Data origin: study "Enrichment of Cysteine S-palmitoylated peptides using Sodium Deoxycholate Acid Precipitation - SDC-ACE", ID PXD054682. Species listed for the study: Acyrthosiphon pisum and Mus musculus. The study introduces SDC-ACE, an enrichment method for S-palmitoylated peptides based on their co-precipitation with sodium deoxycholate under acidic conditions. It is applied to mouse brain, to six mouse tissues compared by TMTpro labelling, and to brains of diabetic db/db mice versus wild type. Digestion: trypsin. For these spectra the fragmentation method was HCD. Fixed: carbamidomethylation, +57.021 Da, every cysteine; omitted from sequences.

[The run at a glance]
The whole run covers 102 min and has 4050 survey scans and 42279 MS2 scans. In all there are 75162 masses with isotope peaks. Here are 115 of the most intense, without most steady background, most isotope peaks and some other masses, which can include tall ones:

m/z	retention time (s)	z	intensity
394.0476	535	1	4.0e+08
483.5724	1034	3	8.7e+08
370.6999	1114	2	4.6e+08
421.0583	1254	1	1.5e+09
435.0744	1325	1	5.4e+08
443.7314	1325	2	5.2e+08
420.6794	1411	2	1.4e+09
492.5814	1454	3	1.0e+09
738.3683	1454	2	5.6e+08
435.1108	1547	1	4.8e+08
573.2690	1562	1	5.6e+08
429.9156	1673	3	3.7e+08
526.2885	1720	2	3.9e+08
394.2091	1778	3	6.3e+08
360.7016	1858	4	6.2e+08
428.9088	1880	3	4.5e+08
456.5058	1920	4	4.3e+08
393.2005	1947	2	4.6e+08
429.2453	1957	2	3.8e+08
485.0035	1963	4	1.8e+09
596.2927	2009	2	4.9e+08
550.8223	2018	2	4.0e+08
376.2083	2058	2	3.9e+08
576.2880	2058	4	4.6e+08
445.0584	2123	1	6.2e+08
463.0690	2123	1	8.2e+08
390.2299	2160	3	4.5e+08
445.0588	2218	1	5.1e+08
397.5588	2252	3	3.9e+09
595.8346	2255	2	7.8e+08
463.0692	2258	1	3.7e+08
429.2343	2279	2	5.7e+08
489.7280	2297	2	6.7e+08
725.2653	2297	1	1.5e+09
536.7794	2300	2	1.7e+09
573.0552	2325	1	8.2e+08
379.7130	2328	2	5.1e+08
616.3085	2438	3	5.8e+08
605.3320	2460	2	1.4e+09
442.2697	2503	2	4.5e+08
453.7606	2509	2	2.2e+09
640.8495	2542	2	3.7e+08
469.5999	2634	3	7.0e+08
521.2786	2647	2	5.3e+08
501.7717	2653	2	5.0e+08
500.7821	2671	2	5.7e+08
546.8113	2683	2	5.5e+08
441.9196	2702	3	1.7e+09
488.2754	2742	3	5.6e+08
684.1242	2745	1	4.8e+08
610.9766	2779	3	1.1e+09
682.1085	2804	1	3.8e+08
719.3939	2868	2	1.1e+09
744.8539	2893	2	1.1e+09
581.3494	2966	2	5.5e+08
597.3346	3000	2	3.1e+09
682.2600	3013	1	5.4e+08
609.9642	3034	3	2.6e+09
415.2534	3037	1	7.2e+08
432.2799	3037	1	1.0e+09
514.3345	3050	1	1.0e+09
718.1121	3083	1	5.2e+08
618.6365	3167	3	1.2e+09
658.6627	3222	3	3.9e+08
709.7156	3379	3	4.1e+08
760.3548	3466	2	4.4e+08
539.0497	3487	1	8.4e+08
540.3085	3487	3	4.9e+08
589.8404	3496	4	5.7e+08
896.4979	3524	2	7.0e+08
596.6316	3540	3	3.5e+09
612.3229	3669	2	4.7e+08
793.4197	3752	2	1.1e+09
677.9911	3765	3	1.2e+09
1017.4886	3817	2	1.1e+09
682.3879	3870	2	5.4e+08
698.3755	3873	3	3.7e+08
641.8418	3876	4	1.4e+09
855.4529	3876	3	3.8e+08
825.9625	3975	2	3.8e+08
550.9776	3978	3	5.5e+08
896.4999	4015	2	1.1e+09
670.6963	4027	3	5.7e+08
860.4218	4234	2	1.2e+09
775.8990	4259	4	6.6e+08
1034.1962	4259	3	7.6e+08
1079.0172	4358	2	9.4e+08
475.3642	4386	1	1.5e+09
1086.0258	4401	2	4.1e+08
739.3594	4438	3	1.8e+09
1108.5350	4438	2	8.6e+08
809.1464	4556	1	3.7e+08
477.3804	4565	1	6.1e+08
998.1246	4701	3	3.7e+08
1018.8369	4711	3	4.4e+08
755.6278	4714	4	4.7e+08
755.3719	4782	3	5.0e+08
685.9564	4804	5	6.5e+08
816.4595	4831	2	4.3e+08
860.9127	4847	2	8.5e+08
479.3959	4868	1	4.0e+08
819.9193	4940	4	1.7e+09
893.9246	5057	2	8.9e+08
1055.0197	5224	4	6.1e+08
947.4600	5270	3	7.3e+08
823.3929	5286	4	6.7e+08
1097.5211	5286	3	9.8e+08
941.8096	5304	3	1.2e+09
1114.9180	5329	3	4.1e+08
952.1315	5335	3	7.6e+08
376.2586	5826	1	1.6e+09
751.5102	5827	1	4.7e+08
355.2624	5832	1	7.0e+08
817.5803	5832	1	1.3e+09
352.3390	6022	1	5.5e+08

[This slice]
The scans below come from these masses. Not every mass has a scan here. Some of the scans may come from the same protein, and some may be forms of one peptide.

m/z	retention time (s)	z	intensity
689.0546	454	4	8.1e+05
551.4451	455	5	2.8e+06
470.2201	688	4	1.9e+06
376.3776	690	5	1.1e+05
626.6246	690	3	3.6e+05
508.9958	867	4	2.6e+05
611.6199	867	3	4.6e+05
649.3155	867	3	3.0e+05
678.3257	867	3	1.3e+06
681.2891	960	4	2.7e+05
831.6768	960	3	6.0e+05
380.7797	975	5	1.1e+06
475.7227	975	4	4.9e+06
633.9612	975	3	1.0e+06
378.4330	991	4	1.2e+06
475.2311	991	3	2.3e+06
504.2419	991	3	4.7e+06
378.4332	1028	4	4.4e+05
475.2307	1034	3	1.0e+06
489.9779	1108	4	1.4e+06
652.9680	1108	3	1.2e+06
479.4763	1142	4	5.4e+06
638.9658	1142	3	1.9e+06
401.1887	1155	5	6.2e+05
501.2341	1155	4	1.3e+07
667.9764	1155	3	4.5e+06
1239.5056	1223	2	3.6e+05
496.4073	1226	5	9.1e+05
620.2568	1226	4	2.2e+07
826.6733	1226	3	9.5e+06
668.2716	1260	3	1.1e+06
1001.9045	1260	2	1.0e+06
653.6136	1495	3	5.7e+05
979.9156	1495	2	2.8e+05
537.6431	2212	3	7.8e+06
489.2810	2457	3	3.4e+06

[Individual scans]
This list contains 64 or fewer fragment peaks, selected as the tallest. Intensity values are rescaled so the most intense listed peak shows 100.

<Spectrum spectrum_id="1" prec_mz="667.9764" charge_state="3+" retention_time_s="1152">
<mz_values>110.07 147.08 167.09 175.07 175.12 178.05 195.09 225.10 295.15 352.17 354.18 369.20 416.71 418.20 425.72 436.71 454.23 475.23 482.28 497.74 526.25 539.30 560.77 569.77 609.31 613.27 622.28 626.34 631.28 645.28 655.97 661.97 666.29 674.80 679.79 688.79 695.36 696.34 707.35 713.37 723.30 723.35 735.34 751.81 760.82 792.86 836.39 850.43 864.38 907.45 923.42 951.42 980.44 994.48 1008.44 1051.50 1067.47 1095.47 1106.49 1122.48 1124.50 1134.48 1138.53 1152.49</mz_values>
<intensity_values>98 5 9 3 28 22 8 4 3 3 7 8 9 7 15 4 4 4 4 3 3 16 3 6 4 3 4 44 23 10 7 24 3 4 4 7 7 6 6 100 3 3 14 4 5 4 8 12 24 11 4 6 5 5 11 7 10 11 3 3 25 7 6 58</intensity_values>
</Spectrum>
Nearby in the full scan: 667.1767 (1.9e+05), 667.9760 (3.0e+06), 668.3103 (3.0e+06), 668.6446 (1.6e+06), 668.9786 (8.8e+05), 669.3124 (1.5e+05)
Marked peaks:
y1	175.12
y3	369.20
y4	482.28
y5	539.30
y6	626.34
y7	713.37
y8	850.43
y8²⁺	425.72
y9	907.45
y9²⁺	454.23
y10	994.48
y10²⁺	497.74
y11	1051.50
y11²⁺	526.25
y12	1138.53
y12²⁺	569.77
y16²⁺	792.86
b2	175.07
b4	418.20
b5	475.23
b7	735.34
b8	864.38
b9	951.42
b10	1008.44
b11	1095.47
b12	1152.49
b13²⁺	645.28
b14²⁺	688.79
b16²⁺	760.82
y2-NH3	295.15
y3-NH3	352.17
y6-NH3	609.31
y7-H2O	695.36
y7-NH3	696.34
y8-H2O²⁺	416.71
y12-H2O²⁺	560.77
b12-H2O	1134.48
b14-H2O²⁺	679.79
b15-H2O²⁺	723.30
b16-H2O²⁺	751.81
a2	147.08
a7	707.35
a8	836.39
a9	923.42
a10	980.44
a11	1067.47
a12	1124.50
precursor-H2O³⁺	661.97
internal GH-CO	167.09
internal GH	195.09
internal HS	225.10
imm. H	110.07
Possible peptides:
1) SSSRGPYESGSGHSSGLGHR, 99%

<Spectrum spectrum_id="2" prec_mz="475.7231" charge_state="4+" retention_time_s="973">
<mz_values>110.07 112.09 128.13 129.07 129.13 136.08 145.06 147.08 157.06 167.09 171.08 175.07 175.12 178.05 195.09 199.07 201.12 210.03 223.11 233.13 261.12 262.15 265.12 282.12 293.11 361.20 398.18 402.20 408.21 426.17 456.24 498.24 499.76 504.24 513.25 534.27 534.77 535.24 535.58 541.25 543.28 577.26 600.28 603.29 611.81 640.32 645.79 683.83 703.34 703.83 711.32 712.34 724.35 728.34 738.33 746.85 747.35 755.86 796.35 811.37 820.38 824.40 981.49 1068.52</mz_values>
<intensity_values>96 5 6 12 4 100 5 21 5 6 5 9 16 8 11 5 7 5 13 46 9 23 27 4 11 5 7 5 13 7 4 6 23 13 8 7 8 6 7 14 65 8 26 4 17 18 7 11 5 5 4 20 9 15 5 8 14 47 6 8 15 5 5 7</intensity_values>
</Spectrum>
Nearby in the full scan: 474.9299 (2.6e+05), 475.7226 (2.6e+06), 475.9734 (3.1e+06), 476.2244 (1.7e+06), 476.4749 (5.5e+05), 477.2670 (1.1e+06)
Marked peaks:
y1	175.12
y2	262.15
y8²⁺	456.24
y9²⁺	499.76
y10²⁺	543.28
y11²⁺	611.81
y11³⁺	408.21
y12²⁺	640.32
y13²⁺	683.83
y14²⁺	712.34
y15²⁺	755.86
y15³⁺	504.24
y16²⁺	820.38
b2	261.12
y6-NH3	724.35
y9-NH3	981.49
y10-NH3	1068.52
y10-H2O²⁺	534.27
y10-NH3²⁺	534.77
y11-NH3²⁺	603.29
y14-H2O²⁺	703.34
y14-NH3²⁺	703.83
y15-H2O²⁺	746.85
y15-NH3²⁺	747.35
y16-H2O²⁺	811.37
a2	233.13
internal SG	145.06
internal SS-CO	147.08
internal SS-H2O	157.06
internal GH-CO	167.09
internal SS	175.07
internal GH	195.09
internal YE-CO	265.12
internal SGH	282.12
internal YE	293.11
imm. H	110.07
imm. R-NH3	112.09
imm. Y	136.08
Possible peptides:
1) PYESGSGHSSGLGHRESR, 99%

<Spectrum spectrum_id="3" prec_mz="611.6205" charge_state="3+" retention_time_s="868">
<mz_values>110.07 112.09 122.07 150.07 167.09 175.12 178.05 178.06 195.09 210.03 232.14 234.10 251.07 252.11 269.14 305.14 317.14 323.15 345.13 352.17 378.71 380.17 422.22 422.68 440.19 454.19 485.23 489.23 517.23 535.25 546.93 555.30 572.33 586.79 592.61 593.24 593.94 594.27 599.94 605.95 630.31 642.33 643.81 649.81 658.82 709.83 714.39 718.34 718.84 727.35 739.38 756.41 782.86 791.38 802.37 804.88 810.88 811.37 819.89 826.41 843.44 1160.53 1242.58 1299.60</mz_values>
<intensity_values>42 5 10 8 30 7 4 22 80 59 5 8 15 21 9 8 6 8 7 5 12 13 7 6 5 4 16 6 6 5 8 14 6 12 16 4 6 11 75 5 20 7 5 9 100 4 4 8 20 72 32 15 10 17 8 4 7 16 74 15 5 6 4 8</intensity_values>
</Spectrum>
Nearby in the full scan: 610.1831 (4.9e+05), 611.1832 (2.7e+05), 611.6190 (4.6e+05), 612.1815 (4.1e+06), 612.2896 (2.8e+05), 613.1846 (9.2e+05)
Marked peaks:
y1	175.12
y2	232.14
y5	572.33
y7	756.41
y7²⁺	378.71
y8	843.44
y8²⁺	422.22
y12²⁺	586.79
y13²⁺	630.31
y14²⁺	658.82
y15²⁺	727.35
y16²⁺	791.38
y17²⁺	819.89
y17³⁺	546.93
y18³⁺	592.61
b2	195.09
b3	252.11
b4	380.17
b5	517.23
y5-NH3	555.30
y6-NH3	642.33
y7-NH3	739.38
y8-NH3	826.41
y13-NH3	1242.58
y14-NH3	1299.60
y14-H2O²⁺	649.81
y15-H2O²⁺	718.34
y15-NH3²⁺	718.84
y16-NH3²⁺	782.86
y17-H2O²⁺	810.88
y17-NH3²⁺	811.37
b3-H2O	234.10
b10-H2O²⁺	422.68
a2	167.09
a4	352.17
a5	489.23
precursor-NH3³⁺	605.95
internal HGQ	323.15
imm. H	110.07
imm. R-NH3	112.09
Possible peptides:
1) GHGQHGSGSGQSPSPSRGR, 99%

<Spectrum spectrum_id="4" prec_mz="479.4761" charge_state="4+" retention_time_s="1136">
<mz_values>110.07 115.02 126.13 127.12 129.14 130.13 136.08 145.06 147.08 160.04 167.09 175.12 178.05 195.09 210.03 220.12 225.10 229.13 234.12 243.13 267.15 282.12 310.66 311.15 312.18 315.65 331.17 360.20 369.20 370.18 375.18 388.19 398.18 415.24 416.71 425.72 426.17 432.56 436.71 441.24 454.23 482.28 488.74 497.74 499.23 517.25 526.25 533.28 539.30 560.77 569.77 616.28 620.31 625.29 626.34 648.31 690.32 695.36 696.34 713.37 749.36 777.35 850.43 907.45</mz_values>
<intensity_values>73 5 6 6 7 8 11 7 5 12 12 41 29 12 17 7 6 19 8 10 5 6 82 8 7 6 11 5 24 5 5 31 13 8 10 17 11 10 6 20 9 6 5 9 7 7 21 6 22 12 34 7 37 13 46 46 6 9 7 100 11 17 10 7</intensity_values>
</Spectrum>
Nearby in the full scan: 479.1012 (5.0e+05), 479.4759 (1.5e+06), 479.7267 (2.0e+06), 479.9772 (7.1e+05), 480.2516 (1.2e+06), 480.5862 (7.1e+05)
Compared with scan 1, the neutral mass is about 87.03 Da lighter. The peaks in common include scan 1's y7, y8, y8²⁺, y9, y9²⁺, y10²⁺, y11²⁺ and y12²⁺. Shifted by that mass: that scan's b4 to 331.17 (b3 here), b5 to 388.19 (b4 here), b7 to 648.31 (b6 here), b8 to 777.35 (b7 here).
Marked peaks:
y1	175.12
y2	312.18
y3	369.20
y4	482.28
y5	539.30
y6	626.34
y7	713.37
y8	850.43
y8²⁺	425.72
y9	907.45
y9²⁺	454.23
y10²⁺	497.74
y11²⁺	526.25
y12²⁺	569.77
b3	331.17
b4	388.19
b5²⁺	243.13
b6	648.31
b7	777.35
y7-H2O	695.36
y7-NH3	696.34
y8-H2O²⁺	416.71
y10-H2O²⁺	488.74
y11-H2O²⁺	517.25
y12-H2O²⁺	560.77
y13-H2O²⁺	625.29
b4-H2O	370.18
b5-H2O²⁺	234.12
b6-H2O²⁺	315.65
a2	147.08
a4	360.20
a6	620.31
a7	749.36
internal SG	145.06
internal GH-CO	167.09
internal GH	195.09
internal HS	225.10
internal SGH	282.12
imm. H	110.07
imm. Y	136.08
Possible peptides:
1) SSRGPYESGSGHSSGLGHR, 99%

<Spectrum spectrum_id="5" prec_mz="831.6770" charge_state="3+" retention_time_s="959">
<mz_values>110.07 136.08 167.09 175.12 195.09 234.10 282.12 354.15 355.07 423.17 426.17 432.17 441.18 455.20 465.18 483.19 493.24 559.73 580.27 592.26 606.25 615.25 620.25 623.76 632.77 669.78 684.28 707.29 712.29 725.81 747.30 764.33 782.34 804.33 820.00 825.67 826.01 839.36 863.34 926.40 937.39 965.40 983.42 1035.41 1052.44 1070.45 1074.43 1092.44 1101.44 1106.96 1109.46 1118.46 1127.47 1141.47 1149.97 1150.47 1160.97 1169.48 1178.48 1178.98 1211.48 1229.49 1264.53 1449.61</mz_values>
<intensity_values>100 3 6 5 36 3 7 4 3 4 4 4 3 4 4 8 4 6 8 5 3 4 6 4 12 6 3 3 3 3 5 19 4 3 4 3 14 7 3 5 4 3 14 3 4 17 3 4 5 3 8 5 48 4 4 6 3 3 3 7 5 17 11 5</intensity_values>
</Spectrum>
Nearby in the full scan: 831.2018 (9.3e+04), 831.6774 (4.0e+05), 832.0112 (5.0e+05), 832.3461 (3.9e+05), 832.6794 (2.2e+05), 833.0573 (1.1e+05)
Marked peaks:
y1	175.12
y5	493.24
y6	580.27
y7	782.34
y8	839.36
y9	926.40
y10	983.42
y11	1070.45
y12	1127.47
y13	1264.53
y13²⁺	632.77
y15	1449.61
y19²⁺	937.39
y24²⁺	1149.97
y25²⁺	1178.48
b2	195.09
b3	282.12
b5	426.17
b6	483.19
b7	620.25
b8	707.29
b8²⁺	354.15
b10²⁺	441.18
b12	1101.44
b13	1229.49
b13²⁺	615.25
b15²⁺	712.29
y7-H2O	764.33
y10-H2O	965.40
y11-H2O	1052.44
y12-H2O	1109.46
y13-H2O²⁺	623.76
y25-H2O²⁺	1169.48
b6-H2O	465.18
b10-H2O	863.34
b10-H2O²⁺	432.17
b13-H2O	1211.48
b13-H2O²⁺	606.25
b22-H2O²⁺	1035.41
a2	167.09
a6	455.20
a7	592.26
precursor-H2O³⁺	825.67
precursor-NH3³⁺	826.01
imm. H	110.07
imm. Y	136.08
y24²⁺+i	1150.47
y25²⁺+i	1178.98
Possible peptides:
1) HGSGSGHSSSYGQHGSGSGW[+15.9949]SSSSGR, 90%

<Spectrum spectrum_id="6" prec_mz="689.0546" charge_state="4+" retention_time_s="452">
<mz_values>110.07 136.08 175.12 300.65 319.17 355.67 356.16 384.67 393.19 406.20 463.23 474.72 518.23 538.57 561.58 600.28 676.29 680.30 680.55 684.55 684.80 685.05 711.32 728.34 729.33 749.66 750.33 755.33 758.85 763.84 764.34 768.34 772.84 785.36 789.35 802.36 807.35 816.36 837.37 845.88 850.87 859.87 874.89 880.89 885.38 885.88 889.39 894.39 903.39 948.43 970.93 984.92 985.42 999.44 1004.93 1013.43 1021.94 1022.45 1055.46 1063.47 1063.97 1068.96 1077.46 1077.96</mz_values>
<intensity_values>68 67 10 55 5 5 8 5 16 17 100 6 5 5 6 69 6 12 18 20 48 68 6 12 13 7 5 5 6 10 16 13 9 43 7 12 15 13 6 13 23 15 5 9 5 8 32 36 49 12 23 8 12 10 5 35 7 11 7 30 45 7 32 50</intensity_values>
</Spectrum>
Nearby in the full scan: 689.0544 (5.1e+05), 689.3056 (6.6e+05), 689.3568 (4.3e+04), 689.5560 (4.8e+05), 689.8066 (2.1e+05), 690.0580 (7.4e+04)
Marked peaks:
y1	175.12
y3	319.17
y4	406.20
y5	463.23
y6	600.28
y6²⁺	300.65
y7	728.34
y8	785.36
y8²⁺	393.19
y9	948.43
y9²⁺	474.72
y10²⁺	518.23
y27³⁺	889.39
b8	789.35
b15²⁺	729.33
b16²⁺	772.84
b17²⁺	816.36
b18²⁺	859.87
b19²⁺	903.39
b20²⁺	984.92
b21²⁺	1013.43
b22²⁺	1077.46
y7-NH3	711.32
y7-H2O²⁺	355.67
y7-NH3²⁺	356.16
y8-NH3	768.34
y8-NH3²⁺	384.67
b16-H2O²⁺	763.84
b17-H2O²⁺	807.35
b18-H2O²⁺	850.87
b19-H2O²⁺	894.39
b22-NH3²⁺	1068.96
precursor-H2O⁴⁺	684.55
precursor-NH3⁴⁺	684.80
imm. H	110.07
imm. Y	136.08
precursor-NH3⁴⁺+i	685.05
b16-H2O²⁺+i	764.34
b20²⁺+i	985.42
b22²⁺+i	1077.96
Possible peptides:
1) SGQSSRGERHGSSSGSSSSYGQHGSGSR, 99%

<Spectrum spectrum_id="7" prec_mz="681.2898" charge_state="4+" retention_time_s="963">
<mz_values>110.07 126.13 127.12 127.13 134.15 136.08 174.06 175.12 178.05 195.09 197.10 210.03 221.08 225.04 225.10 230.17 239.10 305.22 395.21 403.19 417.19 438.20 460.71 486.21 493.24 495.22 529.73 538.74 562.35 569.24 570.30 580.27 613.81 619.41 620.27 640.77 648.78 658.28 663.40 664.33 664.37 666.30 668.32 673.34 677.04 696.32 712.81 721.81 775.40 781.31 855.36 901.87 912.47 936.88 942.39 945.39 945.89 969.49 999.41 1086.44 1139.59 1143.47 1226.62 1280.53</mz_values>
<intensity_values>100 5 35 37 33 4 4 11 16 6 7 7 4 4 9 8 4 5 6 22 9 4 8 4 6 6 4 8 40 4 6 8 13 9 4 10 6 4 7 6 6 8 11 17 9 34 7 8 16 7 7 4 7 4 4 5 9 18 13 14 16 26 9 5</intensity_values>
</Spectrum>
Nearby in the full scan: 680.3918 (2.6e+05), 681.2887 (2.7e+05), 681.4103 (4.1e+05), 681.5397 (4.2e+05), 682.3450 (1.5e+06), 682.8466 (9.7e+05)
Marked peaks:
y1	175.12
y5	493.24
y6	580.27
y8	855.36
y9	942.39
y10	999.41
y11	1086.44
y12	1143.47
y13	1280.53
y13²⁺	640.77
y18²⁺	901.87
y19²⁺	945.39
b8	696.32
b9²⁺	417.19
b10²⁺	460.71
b15²⁺	721.81
y7-NH3	781.31
y19-NH3²⁺	936.88
b2-NH3	197.10
b11-H2O²⁺	495.22
b12-H2O²⁺	538.74
b13-H2O²⁺	620.27
b14-H2O²⁺	648.78
b15-H2O²⁺	712.81
a8	668.32
precursor-NH3⁴⁺	677.04
internal HG	195.09
internal HS	225.10
internal YGQH	486.21
imm. H	110.07
imm. Y	136.08
y19²⁺+i	945.89
Possible peptides:
1) GRHGSGSGHSSSYGQHGSGSGW[+31.9898]SSSSGR, 40%
2) none of these, 60%

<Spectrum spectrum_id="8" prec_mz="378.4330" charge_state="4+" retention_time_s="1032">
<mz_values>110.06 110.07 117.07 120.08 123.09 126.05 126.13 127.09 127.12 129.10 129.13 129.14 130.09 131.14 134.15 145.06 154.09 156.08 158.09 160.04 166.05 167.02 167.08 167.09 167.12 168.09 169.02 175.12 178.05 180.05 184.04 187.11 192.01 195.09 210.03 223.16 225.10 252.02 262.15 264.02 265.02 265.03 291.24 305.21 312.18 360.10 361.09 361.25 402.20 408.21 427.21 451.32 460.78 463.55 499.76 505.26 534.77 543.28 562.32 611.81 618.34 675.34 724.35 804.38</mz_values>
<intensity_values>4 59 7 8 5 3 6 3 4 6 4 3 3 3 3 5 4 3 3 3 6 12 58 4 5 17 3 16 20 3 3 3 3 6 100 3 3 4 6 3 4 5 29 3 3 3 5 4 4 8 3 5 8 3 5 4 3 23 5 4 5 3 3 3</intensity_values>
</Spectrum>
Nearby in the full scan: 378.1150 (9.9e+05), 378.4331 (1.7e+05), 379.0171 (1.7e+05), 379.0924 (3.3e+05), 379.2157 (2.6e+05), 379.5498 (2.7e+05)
Compared with scan 2, the neutral mass is about 389.16 Da lighter. Recurring here: that scan's y1, y2, y9²⁺, y10²⁺, y11²⁺ and y11³⁺.
Marked peaks:
y1	175.12
y2	262.15
y9²⁺	499.76
y10²⁺	543.28
y11²⁺	611.81
y11³⁺	408.21
y12³⁺	427.21
b2	145.06
y1-NH3	158.09
y6-NH3	724.35
y10-NH3²⁺	534.77
a2	117.07
imm. H	110.07
Possible peptides:
1) SGSGHSSGLGHRESR, 99%

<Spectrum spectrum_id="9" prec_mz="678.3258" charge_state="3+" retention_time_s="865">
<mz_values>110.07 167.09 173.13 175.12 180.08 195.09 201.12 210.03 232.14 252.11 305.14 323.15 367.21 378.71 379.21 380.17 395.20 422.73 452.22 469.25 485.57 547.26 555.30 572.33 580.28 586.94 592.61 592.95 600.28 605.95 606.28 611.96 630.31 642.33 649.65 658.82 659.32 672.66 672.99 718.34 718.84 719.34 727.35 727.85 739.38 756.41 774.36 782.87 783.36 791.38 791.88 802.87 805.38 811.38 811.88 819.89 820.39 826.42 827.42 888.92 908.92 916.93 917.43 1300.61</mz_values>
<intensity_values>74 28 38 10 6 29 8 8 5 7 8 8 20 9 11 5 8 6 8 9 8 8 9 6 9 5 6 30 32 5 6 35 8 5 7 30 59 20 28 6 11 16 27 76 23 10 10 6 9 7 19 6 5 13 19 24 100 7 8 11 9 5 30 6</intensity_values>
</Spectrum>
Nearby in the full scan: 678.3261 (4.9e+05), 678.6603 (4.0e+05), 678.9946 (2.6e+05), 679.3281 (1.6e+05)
Against scan 3, this peptide measures about 200.12 Da heavier. The two peak together, so the shorter may have broken off the longer in the ion source. The peaks in common include scan 3's y7, y7²⁺, y13²⁺, y14²⁺, y15²⁺, y16²⁺, y17²⁺ and y18³⁺. Moved by the same mass: scan 3's b2 to 395.20 (b4 here), b3 to 452.22 (b5 here), b4 to 580.28 (b6 here).
Marked peaks:
y1	175.12
y2	232.14
y5	572.33
y7	756.41
y7²⁺	378.71
y13²⁺	630.31
y14²⁺	658.82
y15²⁺	727.35
y16²⁺	791.38
y17²⁺	819.89
y18³⁺	592.61
y19²⁺	916.93
b2	201.12
b4	395.20
b5	452.22
b6	580.28
b8	774.36
y5-NH3	555.30
y6-NH3	642.33
y7-NH3	739.38
y8-NH3	826.42
y15-H2O²⁺	718.34
y15-NH3²⁺	718.84
y16-NH3²⁺	782.87
y17-NH3²⁺	811.38
a2	173.13
a4	367.21
precursor-NH3³⁺	672.66
internal GHG	252.11
internal HGQ	323.15
internal GHGQ	380.17
imm. H	110.07
precursor-NH3³⁺+i	672.99
y15-NH3²⁺+i	719.34
y17-NH3²⁺+i	811.88
y8-NH3+i	827.42
Possible peptides:
1) SLGHGQHGSGSGQSPSPSRGR, 99%

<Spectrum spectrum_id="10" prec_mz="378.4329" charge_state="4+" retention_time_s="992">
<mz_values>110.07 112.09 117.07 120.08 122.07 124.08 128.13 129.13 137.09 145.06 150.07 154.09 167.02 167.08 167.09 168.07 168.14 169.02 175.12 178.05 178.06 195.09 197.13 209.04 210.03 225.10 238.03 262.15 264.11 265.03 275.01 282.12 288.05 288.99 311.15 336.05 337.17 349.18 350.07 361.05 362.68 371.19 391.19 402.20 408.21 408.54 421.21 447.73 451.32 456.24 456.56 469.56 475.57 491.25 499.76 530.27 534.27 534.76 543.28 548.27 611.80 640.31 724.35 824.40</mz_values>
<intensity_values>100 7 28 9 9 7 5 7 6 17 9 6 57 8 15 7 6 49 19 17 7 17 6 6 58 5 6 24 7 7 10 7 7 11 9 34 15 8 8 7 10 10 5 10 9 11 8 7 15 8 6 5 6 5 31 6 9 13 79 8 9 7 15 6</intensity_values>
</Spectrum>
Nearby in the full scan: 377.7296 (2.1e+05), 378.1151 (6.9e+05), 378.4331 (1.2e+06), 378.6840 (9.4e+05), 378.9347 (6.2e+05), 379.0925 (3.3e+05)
Same precursor as scan 8. Recurring here: scan 8's b2, y1, y2, y9²⁺, y10²⁺, y11²⁺ and y11³⁺.
Marked peaks:
y1	175.12
y2	262.15
y3	391.19
y6²⁺	371.19
y8²⁺	456.24
y9²⁺	499.76
y10²⁺	543.28
y11²⁺	611.80
y11³⁺	408.21
y12²⁺	640.31
b2	145.06
y4-NH3	530.27
y6-NH3	724.35
y6-NH3²⁺	362.68
y8-NH3²⁺	447.73
y9-NH3²⁺	491.25
y10-H2O²⁺	534.27
y10-NH3²⁺	534.76
a2	117.07
internal GH-CO	167.09
internal GH	195.09
internal HS	225.10
internal SGH-H2O	264.11
internal SGH	282.12
imm. H	110.07
imm. R-NH3	112.09
y11³⁺+i	408.54
Possible peptides:
1) SGSGHSSGLGHRESR, 99%

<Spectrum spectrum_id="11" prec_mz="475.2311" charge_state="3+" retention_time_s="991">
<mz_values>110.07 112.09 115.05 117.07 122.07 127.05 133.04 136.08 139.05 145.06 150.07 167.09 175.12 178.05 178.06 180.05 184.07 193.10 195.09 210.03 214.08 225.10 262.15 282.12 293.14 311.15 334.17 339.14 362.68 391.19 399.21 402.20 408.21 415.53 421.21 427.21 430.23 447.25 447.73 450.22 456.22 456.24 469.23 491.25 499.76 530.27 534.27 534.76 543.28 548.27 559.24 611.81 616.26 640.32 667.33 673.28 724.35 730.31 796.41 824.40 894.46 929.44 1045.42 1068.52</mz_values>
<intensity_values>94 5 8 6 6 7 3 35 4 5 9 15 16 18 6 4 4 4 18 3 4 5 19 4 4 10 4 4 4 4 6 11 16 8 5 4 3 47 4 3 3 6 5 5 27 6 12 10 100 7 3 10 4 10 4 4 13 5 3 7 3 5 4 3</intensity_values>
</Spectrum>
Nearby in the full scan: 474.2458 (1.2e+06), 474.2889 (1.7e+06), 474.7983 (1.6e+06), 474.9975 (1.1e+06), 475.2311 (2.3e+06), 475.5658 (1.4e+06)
Compared with scan 10, this peptide measures about 87.03 Da lighter. The two peak together, so the shorter may have broken off the longer in the ion source. The peaks in common include scan 10's y2, y3, y8²⁺, y9²⁺, y10²⁺, y11²⁺, y11³⁺ and y12²⁺.
Marked peaks:
y1	175.12
y2	262.15
y3	391.19
y8²⁺	456.24
y9²⁺	499.76
y10²⁺	543.28
y11²⁺	611.81
y11³⁺	408.21
y12²⁺	640.32
y12³⁺	427.21
y13³⁺	456.22
b2	145.06
b4	339.14
y4-NH3	530.27
y5-NH3	667.33
y5-NH3²⁺	334.17
y6-NH3	724.35
y6-NH3²⁺	362.68
y8-NH3	894.46
y8-NH3²⁺	447.73
y9-NH3²⁺	491.25
y10-NH3	1068.52
y10-H2O²⁺	534.27
y10-NH3²⁺	534.76
b2-H2O	127.05
b3-H2O	184.07
a2	117.07
a4	311.15
precursor-H2O³⁺	469.23
internal GH-CO	167.09
internal GH	195.09
internal HS	225.10
internal SGH	282.12
imm. H	110.07
imm. R-NH3	112.09
Possible peptides:
1) GSGHSSGLGHRESR, 99%

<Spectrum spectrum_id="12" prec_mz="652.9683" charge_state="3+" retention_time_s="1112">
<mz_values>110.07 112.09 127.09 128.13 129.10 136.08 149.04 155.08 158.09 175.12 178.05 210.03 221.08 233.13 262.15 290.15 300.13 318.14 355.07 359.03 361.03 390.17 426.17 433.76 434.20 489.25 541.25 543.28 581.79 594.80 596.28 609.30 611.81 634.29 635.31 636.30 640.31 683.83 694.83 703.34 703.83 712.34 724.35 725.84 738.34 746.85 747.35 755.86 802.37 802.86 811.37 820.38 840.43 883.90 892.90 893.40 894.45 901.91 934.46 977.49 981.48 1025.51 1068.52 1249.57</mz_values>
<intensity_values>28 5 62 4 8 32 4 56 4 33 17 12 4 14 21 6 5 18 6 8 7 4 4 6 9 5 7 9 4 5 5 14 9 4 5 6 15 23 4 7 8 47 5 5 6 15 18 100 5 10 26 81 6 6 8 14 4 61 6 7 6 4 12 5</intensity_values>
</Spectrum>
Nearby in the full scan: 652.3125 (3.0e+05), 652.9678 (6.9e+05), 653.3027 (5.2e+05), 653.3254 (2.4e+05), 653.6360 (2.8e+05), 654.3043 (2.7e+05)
Against scan 2, the neutral mass is about 57.02 Da heavier. The peaks in common include scan 2's y2, y10²⁺, y11²⁺, y12²⁺, y13²⁺, y14²⁺, y15²⁺ and y16²⁺. Moved by the same mass: scan 2's b2 to 318.14 (b3 here).
Marked peaks:
y1	175.12
y2	262.15
y10²⁺	543.28
y11²⁺	611.81
y12²⁺	640.31
y13²⁺	683.83
y14²⁺	712.34
y15²⁺	755.86
y16²⁺	820.38
y17²⁺	901.91
b2	155.08
b3	318.14
y1-NH3	158.09
y6-NH3	724.35
y8-NH3	894.45
y9-NH3	981.48
y10-NH3	1068.52
y14-H2O²⁺	703.34
y14-NH3²⁺	703.83
y15-H2O²⁺	746.85
y15-NH3²⁺	747.35
y16-H2O²⁺	811.37
y17-H2O²⁺	892.90
y17-NH3²⁺	893.40
b3-H2O	300.13
a2	127.09
a3	290.15
internal PYE	390.17
imm. H	110.07
imm. R-NH3	112.09
imm. Y	136.08
Possible peptides:
1) GPYESGSGHSSGLGHRESR, 99%

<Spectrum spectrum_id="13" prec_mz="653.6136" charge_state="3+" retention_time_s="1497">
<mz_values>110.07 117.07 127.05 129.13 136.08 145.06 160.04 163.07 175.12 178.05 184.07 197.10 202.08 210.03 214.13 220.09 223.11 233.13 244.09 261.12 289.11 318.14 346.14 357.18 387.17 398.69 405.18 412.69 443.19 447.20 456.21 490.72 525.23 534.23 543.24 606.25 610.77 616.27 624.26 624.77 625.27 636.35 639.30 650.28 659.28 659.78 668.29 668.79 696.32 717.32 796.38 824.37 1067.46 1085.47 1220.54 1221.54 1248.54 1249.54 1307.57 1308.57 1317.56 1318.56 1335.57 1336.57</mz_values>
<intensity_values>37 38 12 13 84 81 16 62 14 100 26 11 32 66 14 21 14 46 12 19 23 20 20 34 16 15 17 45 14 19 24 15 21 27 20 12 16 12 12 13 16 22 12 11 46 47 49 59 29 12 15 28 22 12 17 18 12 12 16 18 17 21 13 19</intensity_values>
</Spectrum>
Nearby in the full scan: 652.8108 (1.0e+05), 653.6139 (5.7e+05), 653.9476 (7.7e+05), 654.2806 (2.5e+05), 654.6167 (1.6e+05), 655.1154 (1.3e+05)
Marked peaks:
y2	163.07
y3	220.09
y7	624.26
b2	214.13
b7	639.30
b8	696.32
b9	824.37
b9²⁺	412.69
b10²⁺	456.21
b12	1085.47
b12²⁺	543.24
b13	1248.54
b13²⁺	624.77
b14	1335.57
b14²⁺	668.29
y2-H2O	145.06
y3-H2O	202.08
y4-H2O	289.11
y5-H2O	346.14
y7-H2O	606.25
b2-NH3	197.10
b10-H2O²⁺	447.20
b11-H2O²⁺	490.72
b12-H2O	1067.46
b12-H2O²⁺	534.23
b14-H2O	1317.56
b14-H2O²⁺	659.28
a9	796.38
a13	1220.54
a14	1307.57
internal PY-CO	233.13
internal PY	261.12
internal PYG	318.14
internal SPYG	405.18
imm. H	110.07
imm. Y	136.08
b13²⁺+i	625.27
b14-H2O²⁺+i	659.78
b14²⁺+i	668.79
a13+i	1221.54
b13+i	1249.54
a14+i	1308.57
b14-H2O+i	1318.56
b14+i	1336.57
Possible peptides:
1) GRHGSGSGQSSSYSPYGSGSG, 99%

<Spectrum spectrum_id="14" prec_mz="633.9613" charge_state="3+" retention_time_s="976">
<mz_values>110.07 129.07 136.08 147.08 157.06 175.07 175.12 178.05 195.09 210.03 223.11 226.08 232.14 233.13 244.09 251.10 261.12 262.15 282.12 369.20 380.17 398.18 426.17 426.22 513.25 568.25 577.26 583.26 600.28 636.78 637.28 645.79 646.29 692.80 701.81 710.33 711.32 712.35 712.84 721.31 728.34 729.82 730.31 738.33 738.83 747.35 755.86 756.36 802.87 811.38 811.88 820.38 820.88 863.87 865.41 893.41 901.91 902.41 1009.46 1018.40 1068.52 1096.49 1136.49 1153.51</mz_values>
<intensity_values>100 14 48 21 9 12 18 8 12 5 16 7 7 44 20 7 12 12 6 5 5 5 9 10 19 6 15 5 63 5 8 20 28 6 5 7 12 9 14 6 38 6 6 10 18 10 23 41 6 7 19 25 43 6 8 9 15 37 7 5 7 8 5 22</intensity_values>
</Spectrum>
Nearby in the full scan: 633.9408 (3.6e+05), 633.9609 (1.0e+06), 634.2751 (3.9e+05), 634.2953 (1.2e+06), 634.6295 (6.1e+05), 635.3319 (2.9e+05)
Same neutral mass as scan 2, at another charge and at about the same time. The peaks in common include that scan's b2, y1, y2, y14²⁺, y15²⁺ and y16²⁺.
Marked peaks:
y1	175.12
y2	262.15
y14²⁺	712.35
y15²⁺	755.86
y16²⁺	820.38
y17²⁺	901.91
b2	261.12
y10-NH3	1068.52
y15-NH3²⁺	747.35
y16-H2O²⁺	811.38
a2	233.13
internal SGH	282.12
imm. H	110.07
imm. Y	136.08
y14²⁺+i	712.84
y15²⁺+i	756.36
y16²⁺+i	820.88
Possible peptides:
1) PYESGSGHSSGLGHRESR, 90%

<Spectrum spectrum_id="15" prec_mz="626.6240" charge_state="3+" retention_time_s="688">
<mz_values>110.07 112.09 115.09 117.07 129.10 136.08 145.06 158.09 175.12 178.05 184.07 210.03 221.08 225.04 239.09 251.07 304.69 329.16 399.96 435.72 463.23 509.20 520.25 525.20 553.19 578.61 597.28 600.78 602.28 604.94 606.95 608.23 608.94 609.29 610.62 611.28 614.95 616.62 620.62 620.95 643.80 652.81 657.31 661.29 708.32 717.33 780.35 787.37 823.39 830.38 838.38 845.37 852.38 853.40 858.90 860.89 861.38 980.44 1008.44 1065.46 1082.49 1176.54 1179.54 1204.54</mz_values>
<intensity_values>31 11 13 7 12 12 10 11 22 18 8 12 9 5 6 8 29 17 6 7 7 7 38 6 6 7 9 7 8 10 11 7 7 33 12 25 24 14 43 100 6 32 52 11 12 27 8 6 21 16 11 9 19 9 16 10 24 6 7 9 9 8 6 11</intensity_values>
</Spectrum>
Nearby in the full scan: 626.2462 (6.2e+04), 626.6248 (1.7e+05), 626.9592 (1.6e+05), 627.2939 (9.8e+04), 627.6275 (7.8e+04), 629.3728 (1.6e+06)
Marked peaks:
y1	175.12
y5	463.23
y6	520.25
y7	657.31
y7²⁺	329.16
y9²⁺	435.72
y12²⁺	609.29
y13²⁺	652.81
y14²⁺	717.33
y17³⁺	578.61
b2	145.06
b7	661.29
b9	845.37
b10	1008.44
b11	1065.46
b12²⁺	611.28
b14²⁺	708.32
b16²⁺	780.35
b18²⁺	852.38
y1-NH3	158.09
y9-NH3	853.40
y12-NH3²⁺	600.78
y13-H2O²⁺	643.80
y16-NH3²⁺	830.38
y17-NH3²⁺	858.90
b3-H2O	184.07
b12-NH3	1204.54
b12-H2O²⁺	602.28
a2	117.07
a10	980.44
precursor-H2O³⁺	620.62
precursor-NH3³⁺	620.95
imm. H	110.07
imm. R-NH3	112.09
imm. Y	136.08
Possible peptides:
1) GSGSRQ[+0.9840]SPSYGRHGSGSGR, 99%

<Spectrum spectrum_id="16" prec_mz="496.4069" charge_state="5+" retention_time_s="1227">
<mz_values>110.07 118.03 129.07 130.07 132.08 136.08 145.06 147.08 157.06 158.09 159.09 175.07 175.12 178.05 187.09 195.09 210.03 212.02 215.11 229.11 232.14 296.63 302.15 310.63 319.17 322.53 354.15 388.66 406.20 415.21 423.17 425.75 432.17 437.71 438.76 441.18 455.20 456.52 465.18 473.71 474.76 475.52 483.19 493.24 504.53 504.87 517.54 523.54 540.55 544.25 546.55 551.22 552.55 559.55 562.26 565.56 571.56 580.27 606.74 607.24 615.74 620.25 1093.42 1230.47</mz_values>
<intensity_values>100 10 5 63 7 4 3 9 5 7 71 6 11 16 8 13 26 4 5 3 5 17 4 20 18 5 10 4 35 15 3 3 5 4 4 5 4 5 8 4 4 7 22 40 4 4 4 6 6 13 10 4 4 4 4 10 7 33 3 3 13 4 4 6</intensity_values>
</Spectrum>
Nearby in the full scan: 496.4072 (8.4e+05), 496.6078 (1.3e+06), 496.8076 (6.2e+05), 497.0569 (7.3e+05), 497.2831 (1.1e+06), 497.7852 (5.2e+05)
Against scan 5, this peptide measures about 15.01 Da lighter. The peaks in common include that scan's b2, b6, b7, b8²⁺, b10²⁺, y1, y5 and y6.
Marked peaks:
y1	175.12
y2	232.14
y3	319.17
y4	406.20
y5	493.24
y6	580.27
b2	195.09
b6	483.19
b7	620.25
b7²⁺	310.63
b8²⁺	354.15
b10²⁺	441.18
b12²⁺	551.22
b13	1230.47
b13²⁺	615.74
b14³⁺	456.52
b15³⁺	475.52
b16³⁺	504.53
b17³⁺	523.54
b18³⁺	552.55
b19³⁺	571.56
y1-NH3	158.09
y2-NH3	215.11
y3-NH3	302.15
y6-H2O	562.26
b6-H2O	465.18
b9-H2O²⁺	388.66
b10-H2O²⁺	432.17
b13-H2O²⁺	606.74
a6	455.20
internal GS	145.06
internal SS-CO	147.08
internal SS-H2O	157.06
internal SS	175.07
imm. H	110.07
imm. Y	136.08
imm. W	159.09
b16³⁺+i	504.87
b13-H2O²⁺+i	607.24
Possible peptides:
1) HGSGSGHSSSYGQ[+0.9840]HGSGSGWSSSSGR, 98%

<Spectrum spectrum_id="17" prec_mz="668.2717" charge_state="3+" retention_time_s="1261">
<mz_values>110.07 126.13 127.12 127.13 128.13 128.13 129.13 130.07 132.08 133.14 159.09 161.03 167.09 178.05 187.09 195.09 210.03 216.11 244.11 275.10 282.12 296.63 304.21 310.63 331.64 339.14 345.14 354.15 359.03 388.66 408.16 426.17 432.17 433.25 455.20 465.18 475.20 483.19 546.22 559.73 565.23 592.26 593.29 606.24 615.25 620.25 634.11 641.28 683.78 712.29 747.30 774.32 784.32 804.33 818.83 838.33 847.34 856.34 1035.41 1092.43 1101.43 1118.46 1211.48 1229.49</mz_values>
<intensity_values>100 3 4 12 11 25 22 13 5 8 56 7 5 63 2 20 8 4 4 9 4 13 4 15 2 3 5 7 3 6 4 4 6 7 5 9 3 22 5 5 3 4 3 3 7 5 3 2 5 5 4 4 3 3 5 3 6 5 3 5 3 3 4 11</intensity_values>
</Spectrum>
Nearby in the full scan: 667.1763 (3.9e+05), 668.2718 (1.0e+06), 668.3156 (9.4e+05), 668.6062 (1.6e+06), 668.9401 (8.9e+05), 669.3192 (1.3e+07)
Relative to scan 16, this peptide measures about 475.20 Da lighter. Recurring here: that scan's b2, b6, b7, b7²⁺ and b8²⁺.
Marked peaks:
y8	774.32
b2	195.09
b3	282.12
b4	339.14
b5	426.17
b6	483.19
b7	620.25
b7²⁺	310.63
b8²⁺	354.15
b12	1101.43
b13	1229.49
b13²⁺	615.25
b14²⁺	683.78
b15²⁺	712.29
b17²⁺	784.32
b19²⁺	856.34
y5-H2O	475.20
b5-H2O	408.16
b6-H2O	465.18
b8-H2O²⁺	345.14
b9-H2O²⁺	388.66
b10-H2O²⁺	432.17
b13-H2O	1211.48
b13-H2O²⁺	606.24
b18-H2O²⁺	818.83
b19-H2O²⁺	847.34
a2	167.09
a6	455.20
a7	592.26
internal GW-CO	216.11
internal GW	244.11
imm. H	110.07
imm. W	159.09
Possible peptides:
1) HGSGSGHSSSYGQHGSGSGWS, 99%

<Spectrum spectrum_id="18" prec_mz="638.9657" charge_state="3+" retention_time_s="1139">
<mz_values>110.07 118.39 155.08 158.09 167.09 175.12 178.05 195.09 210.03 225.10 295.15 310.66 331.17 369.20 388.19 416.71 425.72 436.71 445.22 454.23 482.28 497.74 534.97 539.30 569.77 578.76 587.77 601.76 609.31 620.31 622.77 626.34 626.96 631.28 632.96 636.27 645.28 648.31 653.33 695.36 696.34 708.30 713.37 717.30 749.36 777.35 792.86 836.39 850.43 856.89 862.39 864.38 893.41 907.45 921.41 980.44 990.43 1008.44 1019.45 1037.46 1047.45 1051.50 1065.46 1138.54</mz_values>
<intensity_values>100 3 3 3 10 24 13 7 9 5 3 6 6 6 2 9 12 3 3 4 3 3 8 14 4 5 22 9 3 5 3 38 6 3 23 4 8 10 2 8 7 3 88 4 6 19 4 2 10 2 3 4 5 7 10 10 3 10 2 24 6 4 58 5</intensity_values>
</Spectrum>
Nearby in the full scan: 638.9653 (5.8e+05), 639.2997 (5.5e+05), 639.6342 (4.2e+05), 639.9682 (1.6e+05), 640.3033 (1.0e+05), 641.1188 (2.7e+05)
The same neutral mass as scan 4, in a different charge state and at about the same time. The peaks in common include that scan's y6, y7, y8, y8²⁺, y9, y9²⁺, y10²⁺ and y12²⁺.
Marked peaks:
y1	175.12
y3	369.20
y4	482.28
y5	539.30
y6	626.34
y7	713.37
y8	850.43
y8²⁺	425.72
y9	907.45
y9²⁺	454.23
y10²⁺	497.74
y11	1051.50
y12	1138.54
y12²⁺	569.77
y16²⁺	792.86
b3	331.17
b4	388.19
b6	648.31
b7	777.35
b8	864.38
b9	921.41
b10	1008.44
b11	1065.46
b12²⁺	601.76
b13²⁺	645.28
b15²⁺	717.30
y1-NH3	158.09
y2-NH3	295.15
y6-NH3	609.31
y7-H2O	695.36
y7-NH3	696.34
y8-H2O²⁺	416.71
y9-H2O²⁺	445.22
y17-NH3²⁺	862.39
b6-NH3	631.28
b10-H2O	990.43
b11-H2O	1047.45
b13-H2O²⁺	636.27
b15-H2O²⁺	708.30
a6	620.31
a7	749.36
a8	836.39
a9	893.41
a10	980.44
a11	1037.46
precursor-H2O³⁺	632.96
internal GP	155.08
internal GH-CO	167.09
internal GH	195.09
internal HS	225.10
imm. H	110.07
Possible peptides:
1) SSRGPYESGSGHSSGLGHR, 99%

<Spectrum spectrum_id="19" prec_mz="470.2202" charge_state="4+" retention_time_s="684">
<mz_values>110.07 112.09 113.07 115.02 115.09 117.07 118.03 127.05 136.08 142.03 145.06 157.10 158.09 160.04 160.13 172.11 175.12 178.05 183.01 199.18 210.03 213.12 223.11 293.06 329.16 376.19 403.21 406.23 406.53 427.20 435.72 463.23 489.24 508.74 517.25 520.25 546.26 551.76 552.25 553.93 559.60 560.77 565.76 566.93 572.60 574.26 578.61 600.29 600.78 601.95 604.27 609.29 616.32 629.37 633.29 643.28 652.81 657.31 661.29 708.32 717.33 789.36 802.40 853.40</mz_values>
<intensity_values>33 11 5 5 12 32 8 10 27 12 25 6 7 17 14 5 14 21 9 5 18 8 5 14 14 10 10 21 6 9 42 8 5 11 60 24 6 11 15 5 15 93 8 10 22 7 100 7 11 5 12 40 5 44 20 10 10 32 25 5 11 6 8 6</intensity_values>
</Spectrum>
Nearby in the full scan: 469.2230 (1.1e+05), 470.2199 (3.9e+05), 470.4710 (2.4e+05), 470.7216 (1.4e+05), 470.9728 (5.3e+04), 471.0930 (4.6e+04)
Same neutral mass as scan 15, in a different charge state and at about the same time. Recurring here: that scan's y6, y7, y7²⁺, y9²⁺, y12²⁺, y13²⁺, y14²⁺ and y17³⁺.
Marked peaks:
y1	175.12
y4	376.19
y5	463.23
y6	520.25
y7	657.31
y7²⁺	329.16
y9²⁺	435.72
y10²⁺	517.25
y11²⁺	560.77
y12²⁺	609.29
y12³⁺	406.53
y13²⁺	652.81
y14²⁺	717.33
y16³⁺	559.60
y17³⁺	578.61
b2	145.06
b6	574.26
b7	661.29
b14²⁺	708.32
y1-NH3	158.09
y9-NH3	853.40
y10-NH3²⁺	508.74
y11-H2O²⁺	551.76
y11-NH3²⁺	552.25
y12-H2O²⁺	600.29
y12-NH3²⁺	600.78
b2-H2O	127.05
b5-H2O	427.20
b7-H2O	643.28
a2	117.07
a6	546.26
a7	633.29
imm. H	110.07
imm. R-NH3	112.09
imm. Y	136.08
Possible peptides:
1) GSGSRQ[+0.9840]SPSYGRHGSGSGR, 98%

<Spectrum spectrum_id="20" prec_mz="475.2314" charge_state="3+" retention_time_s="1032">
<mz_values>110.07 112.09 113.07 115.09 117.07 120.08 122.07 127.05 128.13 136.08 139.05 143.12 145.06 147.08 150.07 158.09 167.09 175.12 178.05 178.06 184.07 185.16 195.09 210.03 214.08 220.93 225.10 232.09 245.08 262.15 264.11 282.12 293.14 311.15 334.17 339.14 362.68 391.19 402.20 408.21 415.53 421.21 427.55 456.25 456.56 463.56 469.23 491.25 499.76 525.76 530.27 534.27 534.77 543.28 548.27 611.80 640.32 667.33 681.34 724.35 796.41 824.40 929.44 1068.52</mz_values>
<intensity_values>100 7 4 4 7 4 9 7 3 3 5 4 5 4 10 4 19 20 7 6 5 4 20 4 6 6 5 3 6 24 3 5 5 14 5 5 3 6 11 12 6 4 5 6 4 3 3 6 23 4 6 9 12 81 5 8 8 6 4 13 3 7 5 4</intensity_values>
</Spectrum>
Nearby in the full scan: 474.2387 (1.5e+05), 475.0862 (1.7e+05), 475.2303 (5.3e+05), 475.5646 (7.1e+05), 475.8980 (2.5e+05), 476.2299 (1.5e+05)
The same precursor as scan 11. Shared peaks include that scan's y2, y3, y8²⁺, y9²⁺, y10²⁺, y11²⁺, y11³⁺ and y12²⁺.
Marked peaks:
y1	175.12
y2	262.15
y3	391.19
y8²⁺	456.25
y9²⁺	499.76
y10²⁺	543.28
y11²⁺	611.80
y11³⁺	408.21
y12²⁺	640.32
b2	145.06
b4	339.14
y1-NH3	158.09
y4-NH3	530.27
y5-NH3	667.33
y5-NH3²⁺	334.17
y6-NH3	724.35
y6-NH3²⁺	362.68
y9-NH3²⁺	491.25
y10-NH3	1068.52
y10-H2O²⁺	534.27
y10-NH3²⁺	534.77
b2-H2O	127.05
b3-H2O	184.07
a2	117.07
a4	311.15
precursor-H2O³⁺	469.23
internal GH-CO	167.09
internal GH	195.09
internal SSG-H2O	214.08
internal HS	225.10
internal SSG	232.09
internal SGH-H2O	264.11
internal SGH	282.12
imm. H	110.07
imm. R-NH3	112.09
Possible peptides:
1) GSGHSSGLGHRESR, 99%

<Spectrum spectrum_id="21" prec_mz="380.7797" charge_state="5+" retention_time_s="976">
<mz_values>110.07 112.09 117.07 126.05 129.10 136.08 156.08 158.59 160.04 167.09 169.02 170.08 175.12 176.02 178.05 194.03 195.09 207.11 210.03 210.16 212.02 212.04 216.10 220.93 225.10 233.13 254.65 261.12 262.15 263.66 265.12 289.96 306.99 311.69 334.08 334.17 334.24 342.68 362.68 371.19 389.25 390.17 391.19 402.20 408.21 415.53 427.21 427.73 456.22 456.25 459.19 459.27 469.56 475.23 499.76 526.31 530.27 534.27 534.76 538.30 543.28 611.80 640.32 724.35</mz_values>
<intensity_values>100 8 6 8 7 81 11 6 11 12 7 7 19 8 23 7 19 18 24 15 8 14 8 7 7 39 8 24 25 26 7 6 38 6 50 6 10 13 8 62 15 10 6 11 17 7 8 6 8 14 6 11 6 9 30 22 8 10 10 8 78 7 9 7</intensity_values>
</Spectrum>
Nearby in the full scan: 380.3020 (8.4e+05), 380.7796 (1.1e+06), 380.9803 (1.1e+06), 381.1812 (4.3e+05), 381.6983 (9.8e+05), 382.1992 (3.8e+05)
The same neutral mass as scan 14, at another charge and at about the same time. Shared peaks include scan 14's b2, y1 and y2.
Marked peaks:
y1	175.12
y2	262.15
y3	391.19
y5²⁺	342.68
y6²⁺	371.19
y7²⁺	427.73
y8²⁺	456.25
y9²⁺	499.76
y10²⁺	543.28
y11²⁺	611.80
y11³⁺	408.21
y12²⁺	640.32
y12³⁺	427.21
y13³⁺	456.22
y14³⁺	475.23
b2	261.12
b3	390.17
y4-NH3	530.27
y5-NH3²⁺	334.17
y6-NH3	724.35
y6-NH3²⁺	362.68
y10-H2O²⁺	534.27
y10-NH3²⁺	534.76
b4-H2O	459.19
a2	233.13
internal GH-CO	167.09
internal GH	195.09
internal HS	225.10
imm. H	110.07
imm. R-NH3	112.09
imm. Y	136.08
Possible peptides:
1) PYESGSGHSSGLGHRESR, 99%

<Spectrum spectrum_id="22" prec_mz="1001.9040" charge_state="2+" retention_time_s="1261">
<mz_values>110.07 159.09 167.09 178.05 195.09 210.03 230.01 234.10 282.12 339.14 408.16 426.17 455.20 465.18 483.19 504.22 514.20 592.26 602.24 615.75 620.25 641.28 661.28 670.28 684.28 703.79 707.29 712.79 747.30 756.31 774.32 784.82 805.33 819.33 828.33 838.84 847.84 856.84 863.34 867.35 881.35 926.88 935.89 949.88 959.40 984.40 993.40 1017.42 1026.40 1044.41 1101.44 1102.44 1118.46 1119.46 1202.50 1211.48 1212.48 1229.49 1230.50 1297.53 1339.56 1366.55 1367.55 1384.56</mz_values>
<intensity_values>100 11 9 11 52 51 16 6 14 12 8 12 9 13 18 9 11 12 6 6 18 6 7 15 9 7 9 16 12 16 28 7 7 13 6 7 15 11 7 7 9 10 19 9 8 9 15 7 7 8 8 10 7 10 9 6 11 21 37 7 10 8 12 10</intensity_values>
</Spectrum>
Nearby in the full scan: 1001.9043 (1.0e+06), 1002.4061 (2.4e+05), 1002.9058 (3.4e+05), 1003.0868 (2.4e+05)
The same neutral mass as scan 17, in a different charge state and at about the same time. Recurring here: scan 17's b3, b4, b5, b6, b7, b12, b13 and y8.
Marked peaks:
y8	774.32
y10	959.40
b2	195.09
b3	282.12
b4	339.14
b5	426.17
b6	483.19
b7	620.25
b8	707.29
b10	881.35
b11	1044.41
b12	1101.44
b13	1229.49
b14	1366.55
y8-H2O	756.31
b5-H2O	408.16
b6-H2O	465.18
b7-H2O	602.24
b10-H2O	863.34
b11-H2O	1026.40
b13-H2O	1211.48
a2	167.09
a6	455.20
a7	592.26
imm. H	110.07
imm. W	159.09
b12+i	1102.44
b14+i	1367.55
Possible peptides:
1) HGSGSGHSSSYGQHGSGSGWS, 99%

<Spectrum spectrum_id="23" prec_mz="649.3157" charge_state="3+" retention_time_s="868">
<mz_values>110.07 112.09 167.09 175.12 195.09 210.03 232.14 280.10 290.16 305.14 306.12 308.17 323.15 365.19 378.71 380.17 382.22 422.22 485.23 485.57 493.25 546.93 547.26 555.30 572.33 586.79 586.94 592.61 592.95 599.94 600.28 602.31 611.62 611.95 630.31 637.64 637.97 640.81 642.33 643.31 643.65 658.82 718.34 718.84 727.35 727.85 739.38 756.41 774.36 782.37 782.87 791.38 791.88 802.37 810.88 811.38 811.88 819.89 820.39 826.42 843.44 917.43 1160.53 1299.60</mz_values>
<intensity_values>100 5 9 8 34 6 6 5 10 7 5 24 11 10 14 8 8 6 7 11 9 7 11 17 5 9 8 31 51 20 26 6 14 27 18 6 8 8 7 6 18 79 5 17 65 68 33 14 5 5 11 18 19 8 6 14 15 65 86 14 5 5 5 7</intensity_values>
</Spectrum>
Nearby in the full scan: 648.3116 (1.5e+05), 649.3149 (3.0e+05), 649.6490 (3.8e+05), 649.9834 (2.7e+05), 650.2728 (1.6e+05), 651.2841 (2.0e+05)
Relative to scan 9, this peptide measures about 87.03 Da lighter. The two peak together, so the shorter may have broken off the longer in the ion source. Shared peaks include that scan's y5, y7, y7²⁺, y14²⁺, y15²⁺, y16²⁺, y17²⁺ and y18³⁺. Moved by the same mass, divided by the ion's charge: that scan's b4 to 308.17 (b3 here), b5 to 365.19 (b4 here), b6 to 493.25 (b5 here), y13²⁺ to 586.79 (y12²⁺ here).
Marked peaks:
y1	175.12
y2	232.14
y5	572.33
y7	756.41
y7²⁺	378.71
y8	843.44
y8²⁺	422.22
y12²⁺	586.79
y14²⁺	658.82
y15²⁺	727.35
y16²⁺	791.38
y17²⁺	819.89
y17³⁺	546.93
y18³⁺	592.61
y19³⁺	611.62
b3	308.17
b4	365.19
b5	493.25
b6	630.31
b8	774.36
y5-NH3	555.30
y6-NH3	642.33
y7-NH3	739.38
y8-NH3	826.42
y14-NH3	1299.60
y15-H2O²⁺	718.34
y15-NH3²⁺	718.84
y16-H2O²⁺	782.37
y16-NH3²⁺	782.87
y17-H2O²⁺	810.88
y17-NH3²⁺	811.38
b3-H2O	290.16
a6	602.31
precursor-H2O³⁺	643.31
precursor-NH3³⁺	643.65
internal GH-CO	167.09
internal GH	195.09
internal HGQ	323.15
internal GHGQ	380.17
imm. H	110.07
imm. R-NH3	112.09
y17³⁺+i	547.26
y18³⁺+i	592.95
y19³⁺+i	611.95
y15²⁺+i	727.85
y16²⁺+i	791.88
y17-NH3²⁺+i	811.88
y17²⁺+i	820.39
Possible peptides:
1) LGHGQHGSGSGQSPSPSRGR, 99%

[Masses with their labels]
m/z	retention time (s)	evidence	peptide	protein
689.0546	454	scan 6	SGQSSRGERHGSSSGSSSSYGQHGSGSR	HRNR of Homo sapiens, a contaminant
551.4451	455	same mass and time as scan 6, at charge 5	SGQSSRGERHGSSSGSSSSYGQHGSGSR	HRNR of Homo sapiens, a contaminant
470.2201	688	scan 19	GSGSRQ[+0.9840]SPSYGRHGSGSGR	HRNR of Homo sapiens, a contaminant
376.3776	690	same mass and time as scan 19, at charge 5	GSGSRQ[+0.9840]SPSYGRHGSGSGR	HRNR of Homo sapiens, a contaminant
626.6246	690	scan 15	GSGSRQ[+0.9840]SPSYGRHGSGSGR	HRNR of Homo sapiens, a contaminant
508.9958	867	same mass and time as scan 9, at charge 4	SLGHGQHGSGSGQSPSPSRGR	HRNR of Homo sapiens, a contaminant
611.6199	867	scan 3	GHGQHGSGSGQSPSPSRGR	HRNR of Homo sapiens, a contaminant
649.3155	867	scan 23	LGHGQHGSGSGQSPSPSRGR	HRNR of Homo sapiens, a contaminant
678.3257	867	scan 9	SLGHGQHGSGSGQSPSPSRGR	HRNR of Homo sapiens, a contaminant
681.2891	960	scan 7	GRHGSGSGHSSSYGQHGSGSGW[+31.9898]SSSSGR (only a guess)	HRNR of Homo sapiens, a contaminant, if the peptide is right
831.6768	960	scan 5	HGSGSGHSSSYGQHGSGSGW[+15.9949]SSSSGR	HRNR of Homo sapiens, a contaminant
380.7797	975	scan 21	PYESGSGHSSGLGHRESR	HRNR of Homo sapiens, a contaminant
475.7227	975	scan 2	PYESGSGHSSGLGHRESR	HRNR of Homo sapiens, a contaminant
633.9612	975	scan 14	PYESGSGHSSGLGHRESR	HRNR of Homo sapiens, a contaminant
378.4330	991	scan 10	SGSGHSSGLGHRESR	HRNR of Homo sapiens, a contaminant
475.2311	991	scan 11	GSGHSSGLGHRESR	HRNR of Homo sapiens, a contaminant
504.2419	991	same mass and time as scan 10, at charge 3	SGSGHSSGLGHRESR	HRNR of Homo sapiens, a contaminant
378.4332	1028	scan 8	SGSGHSSGLGHRESR	HRNR of Homo sapiens, a contaminant
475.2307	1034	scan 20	GSGHSSGLGHRESR	HRNR of Homo sapiens, a contaminant
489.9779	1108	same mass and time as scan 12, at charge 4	GPYESGSGHSSGLGHRESR	HRNR of Homo sapiens, a contaminant
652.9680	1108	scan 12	GPYESGSGHSSGLGHRESR	HRNR of Homo sapiens, a contaminant
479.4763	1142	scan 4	SSRGPYESGSGHSSGLGHR	HRNR of Homo sapiens, a contaminant
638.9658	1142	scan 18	SSRGPYESGSGHSSGLGHR	HRNR of Homo sapiens, a contaminant
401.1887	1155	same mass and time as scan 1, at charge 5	SSSRGPYESGSGHSSGLGHR	HRNR of Homo sapiens, a contaminant
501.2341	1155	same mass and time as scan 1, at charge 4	SSSRGPYESGSGHSSGLGHR	HRNR of Homo sapiens, a contaminant
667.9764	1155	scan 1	SSSRGPYESGSGHSSGLGHR	HRNR of Homo sapiens, a contaminant
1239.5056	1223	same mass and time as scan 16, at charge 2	HGSGSGHSSSYGQ[+0.9840]HGSGSGWSSSSGR	HRNR of Homo sapiens, a contaminant
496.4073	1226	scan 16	HGSGSGHSSSYGQ[+0.9840]HGSGSGWSSSSGR	HRNR of Homo sapiens, a contaminant
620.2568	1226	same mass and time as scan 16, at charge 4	HGSGSGHSSSYGQ[+0.9840]HGSGSGWSSSSGR	HRNR of Homo sapiens, a contaminant
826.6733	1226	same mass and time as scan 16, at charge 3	HGSGSGHSSSYGQ[+0.9840]HGSGSGWSSSSGR	HRNR of Homo sapiens, a contaminant
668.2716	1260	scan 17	HGSGSGHSSSYGQHGSGSGWS	HRNR of Homo sapiens, a contaminant
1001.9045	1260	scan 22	HGSGSGHSSSYGQHGSGSGWS	HRNR of Homo sapiens, a contaminant
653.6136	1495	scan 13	GRHGSGSGQSSSYSPYGSGSG	HRNR of Homo sapiens, a contaminant
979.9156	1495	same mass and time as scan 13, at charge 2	GRHGSGSGQSSSYSPYGSGSG	HRNR of Homo sapiens, a contaminant
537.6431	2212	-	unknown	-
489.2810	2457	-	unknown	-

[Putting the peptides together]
- Scans 1, 2, 3, 4, 5, 6, 8, 9, 10, 11, 12, 13, 14, 15, 16, 17, 18, 19, 20, 21, 22 and 23: 14 peptides of Hornerin (HRNR, Q86YZ3, Homo sapiens), a common contaminant. These scans cover residues 993-1013, 1034-1056, 1132-1150, 1365-1390, 1434-1461 and 1482-1502 of its 2850 residues. Scan 7 may belong here too.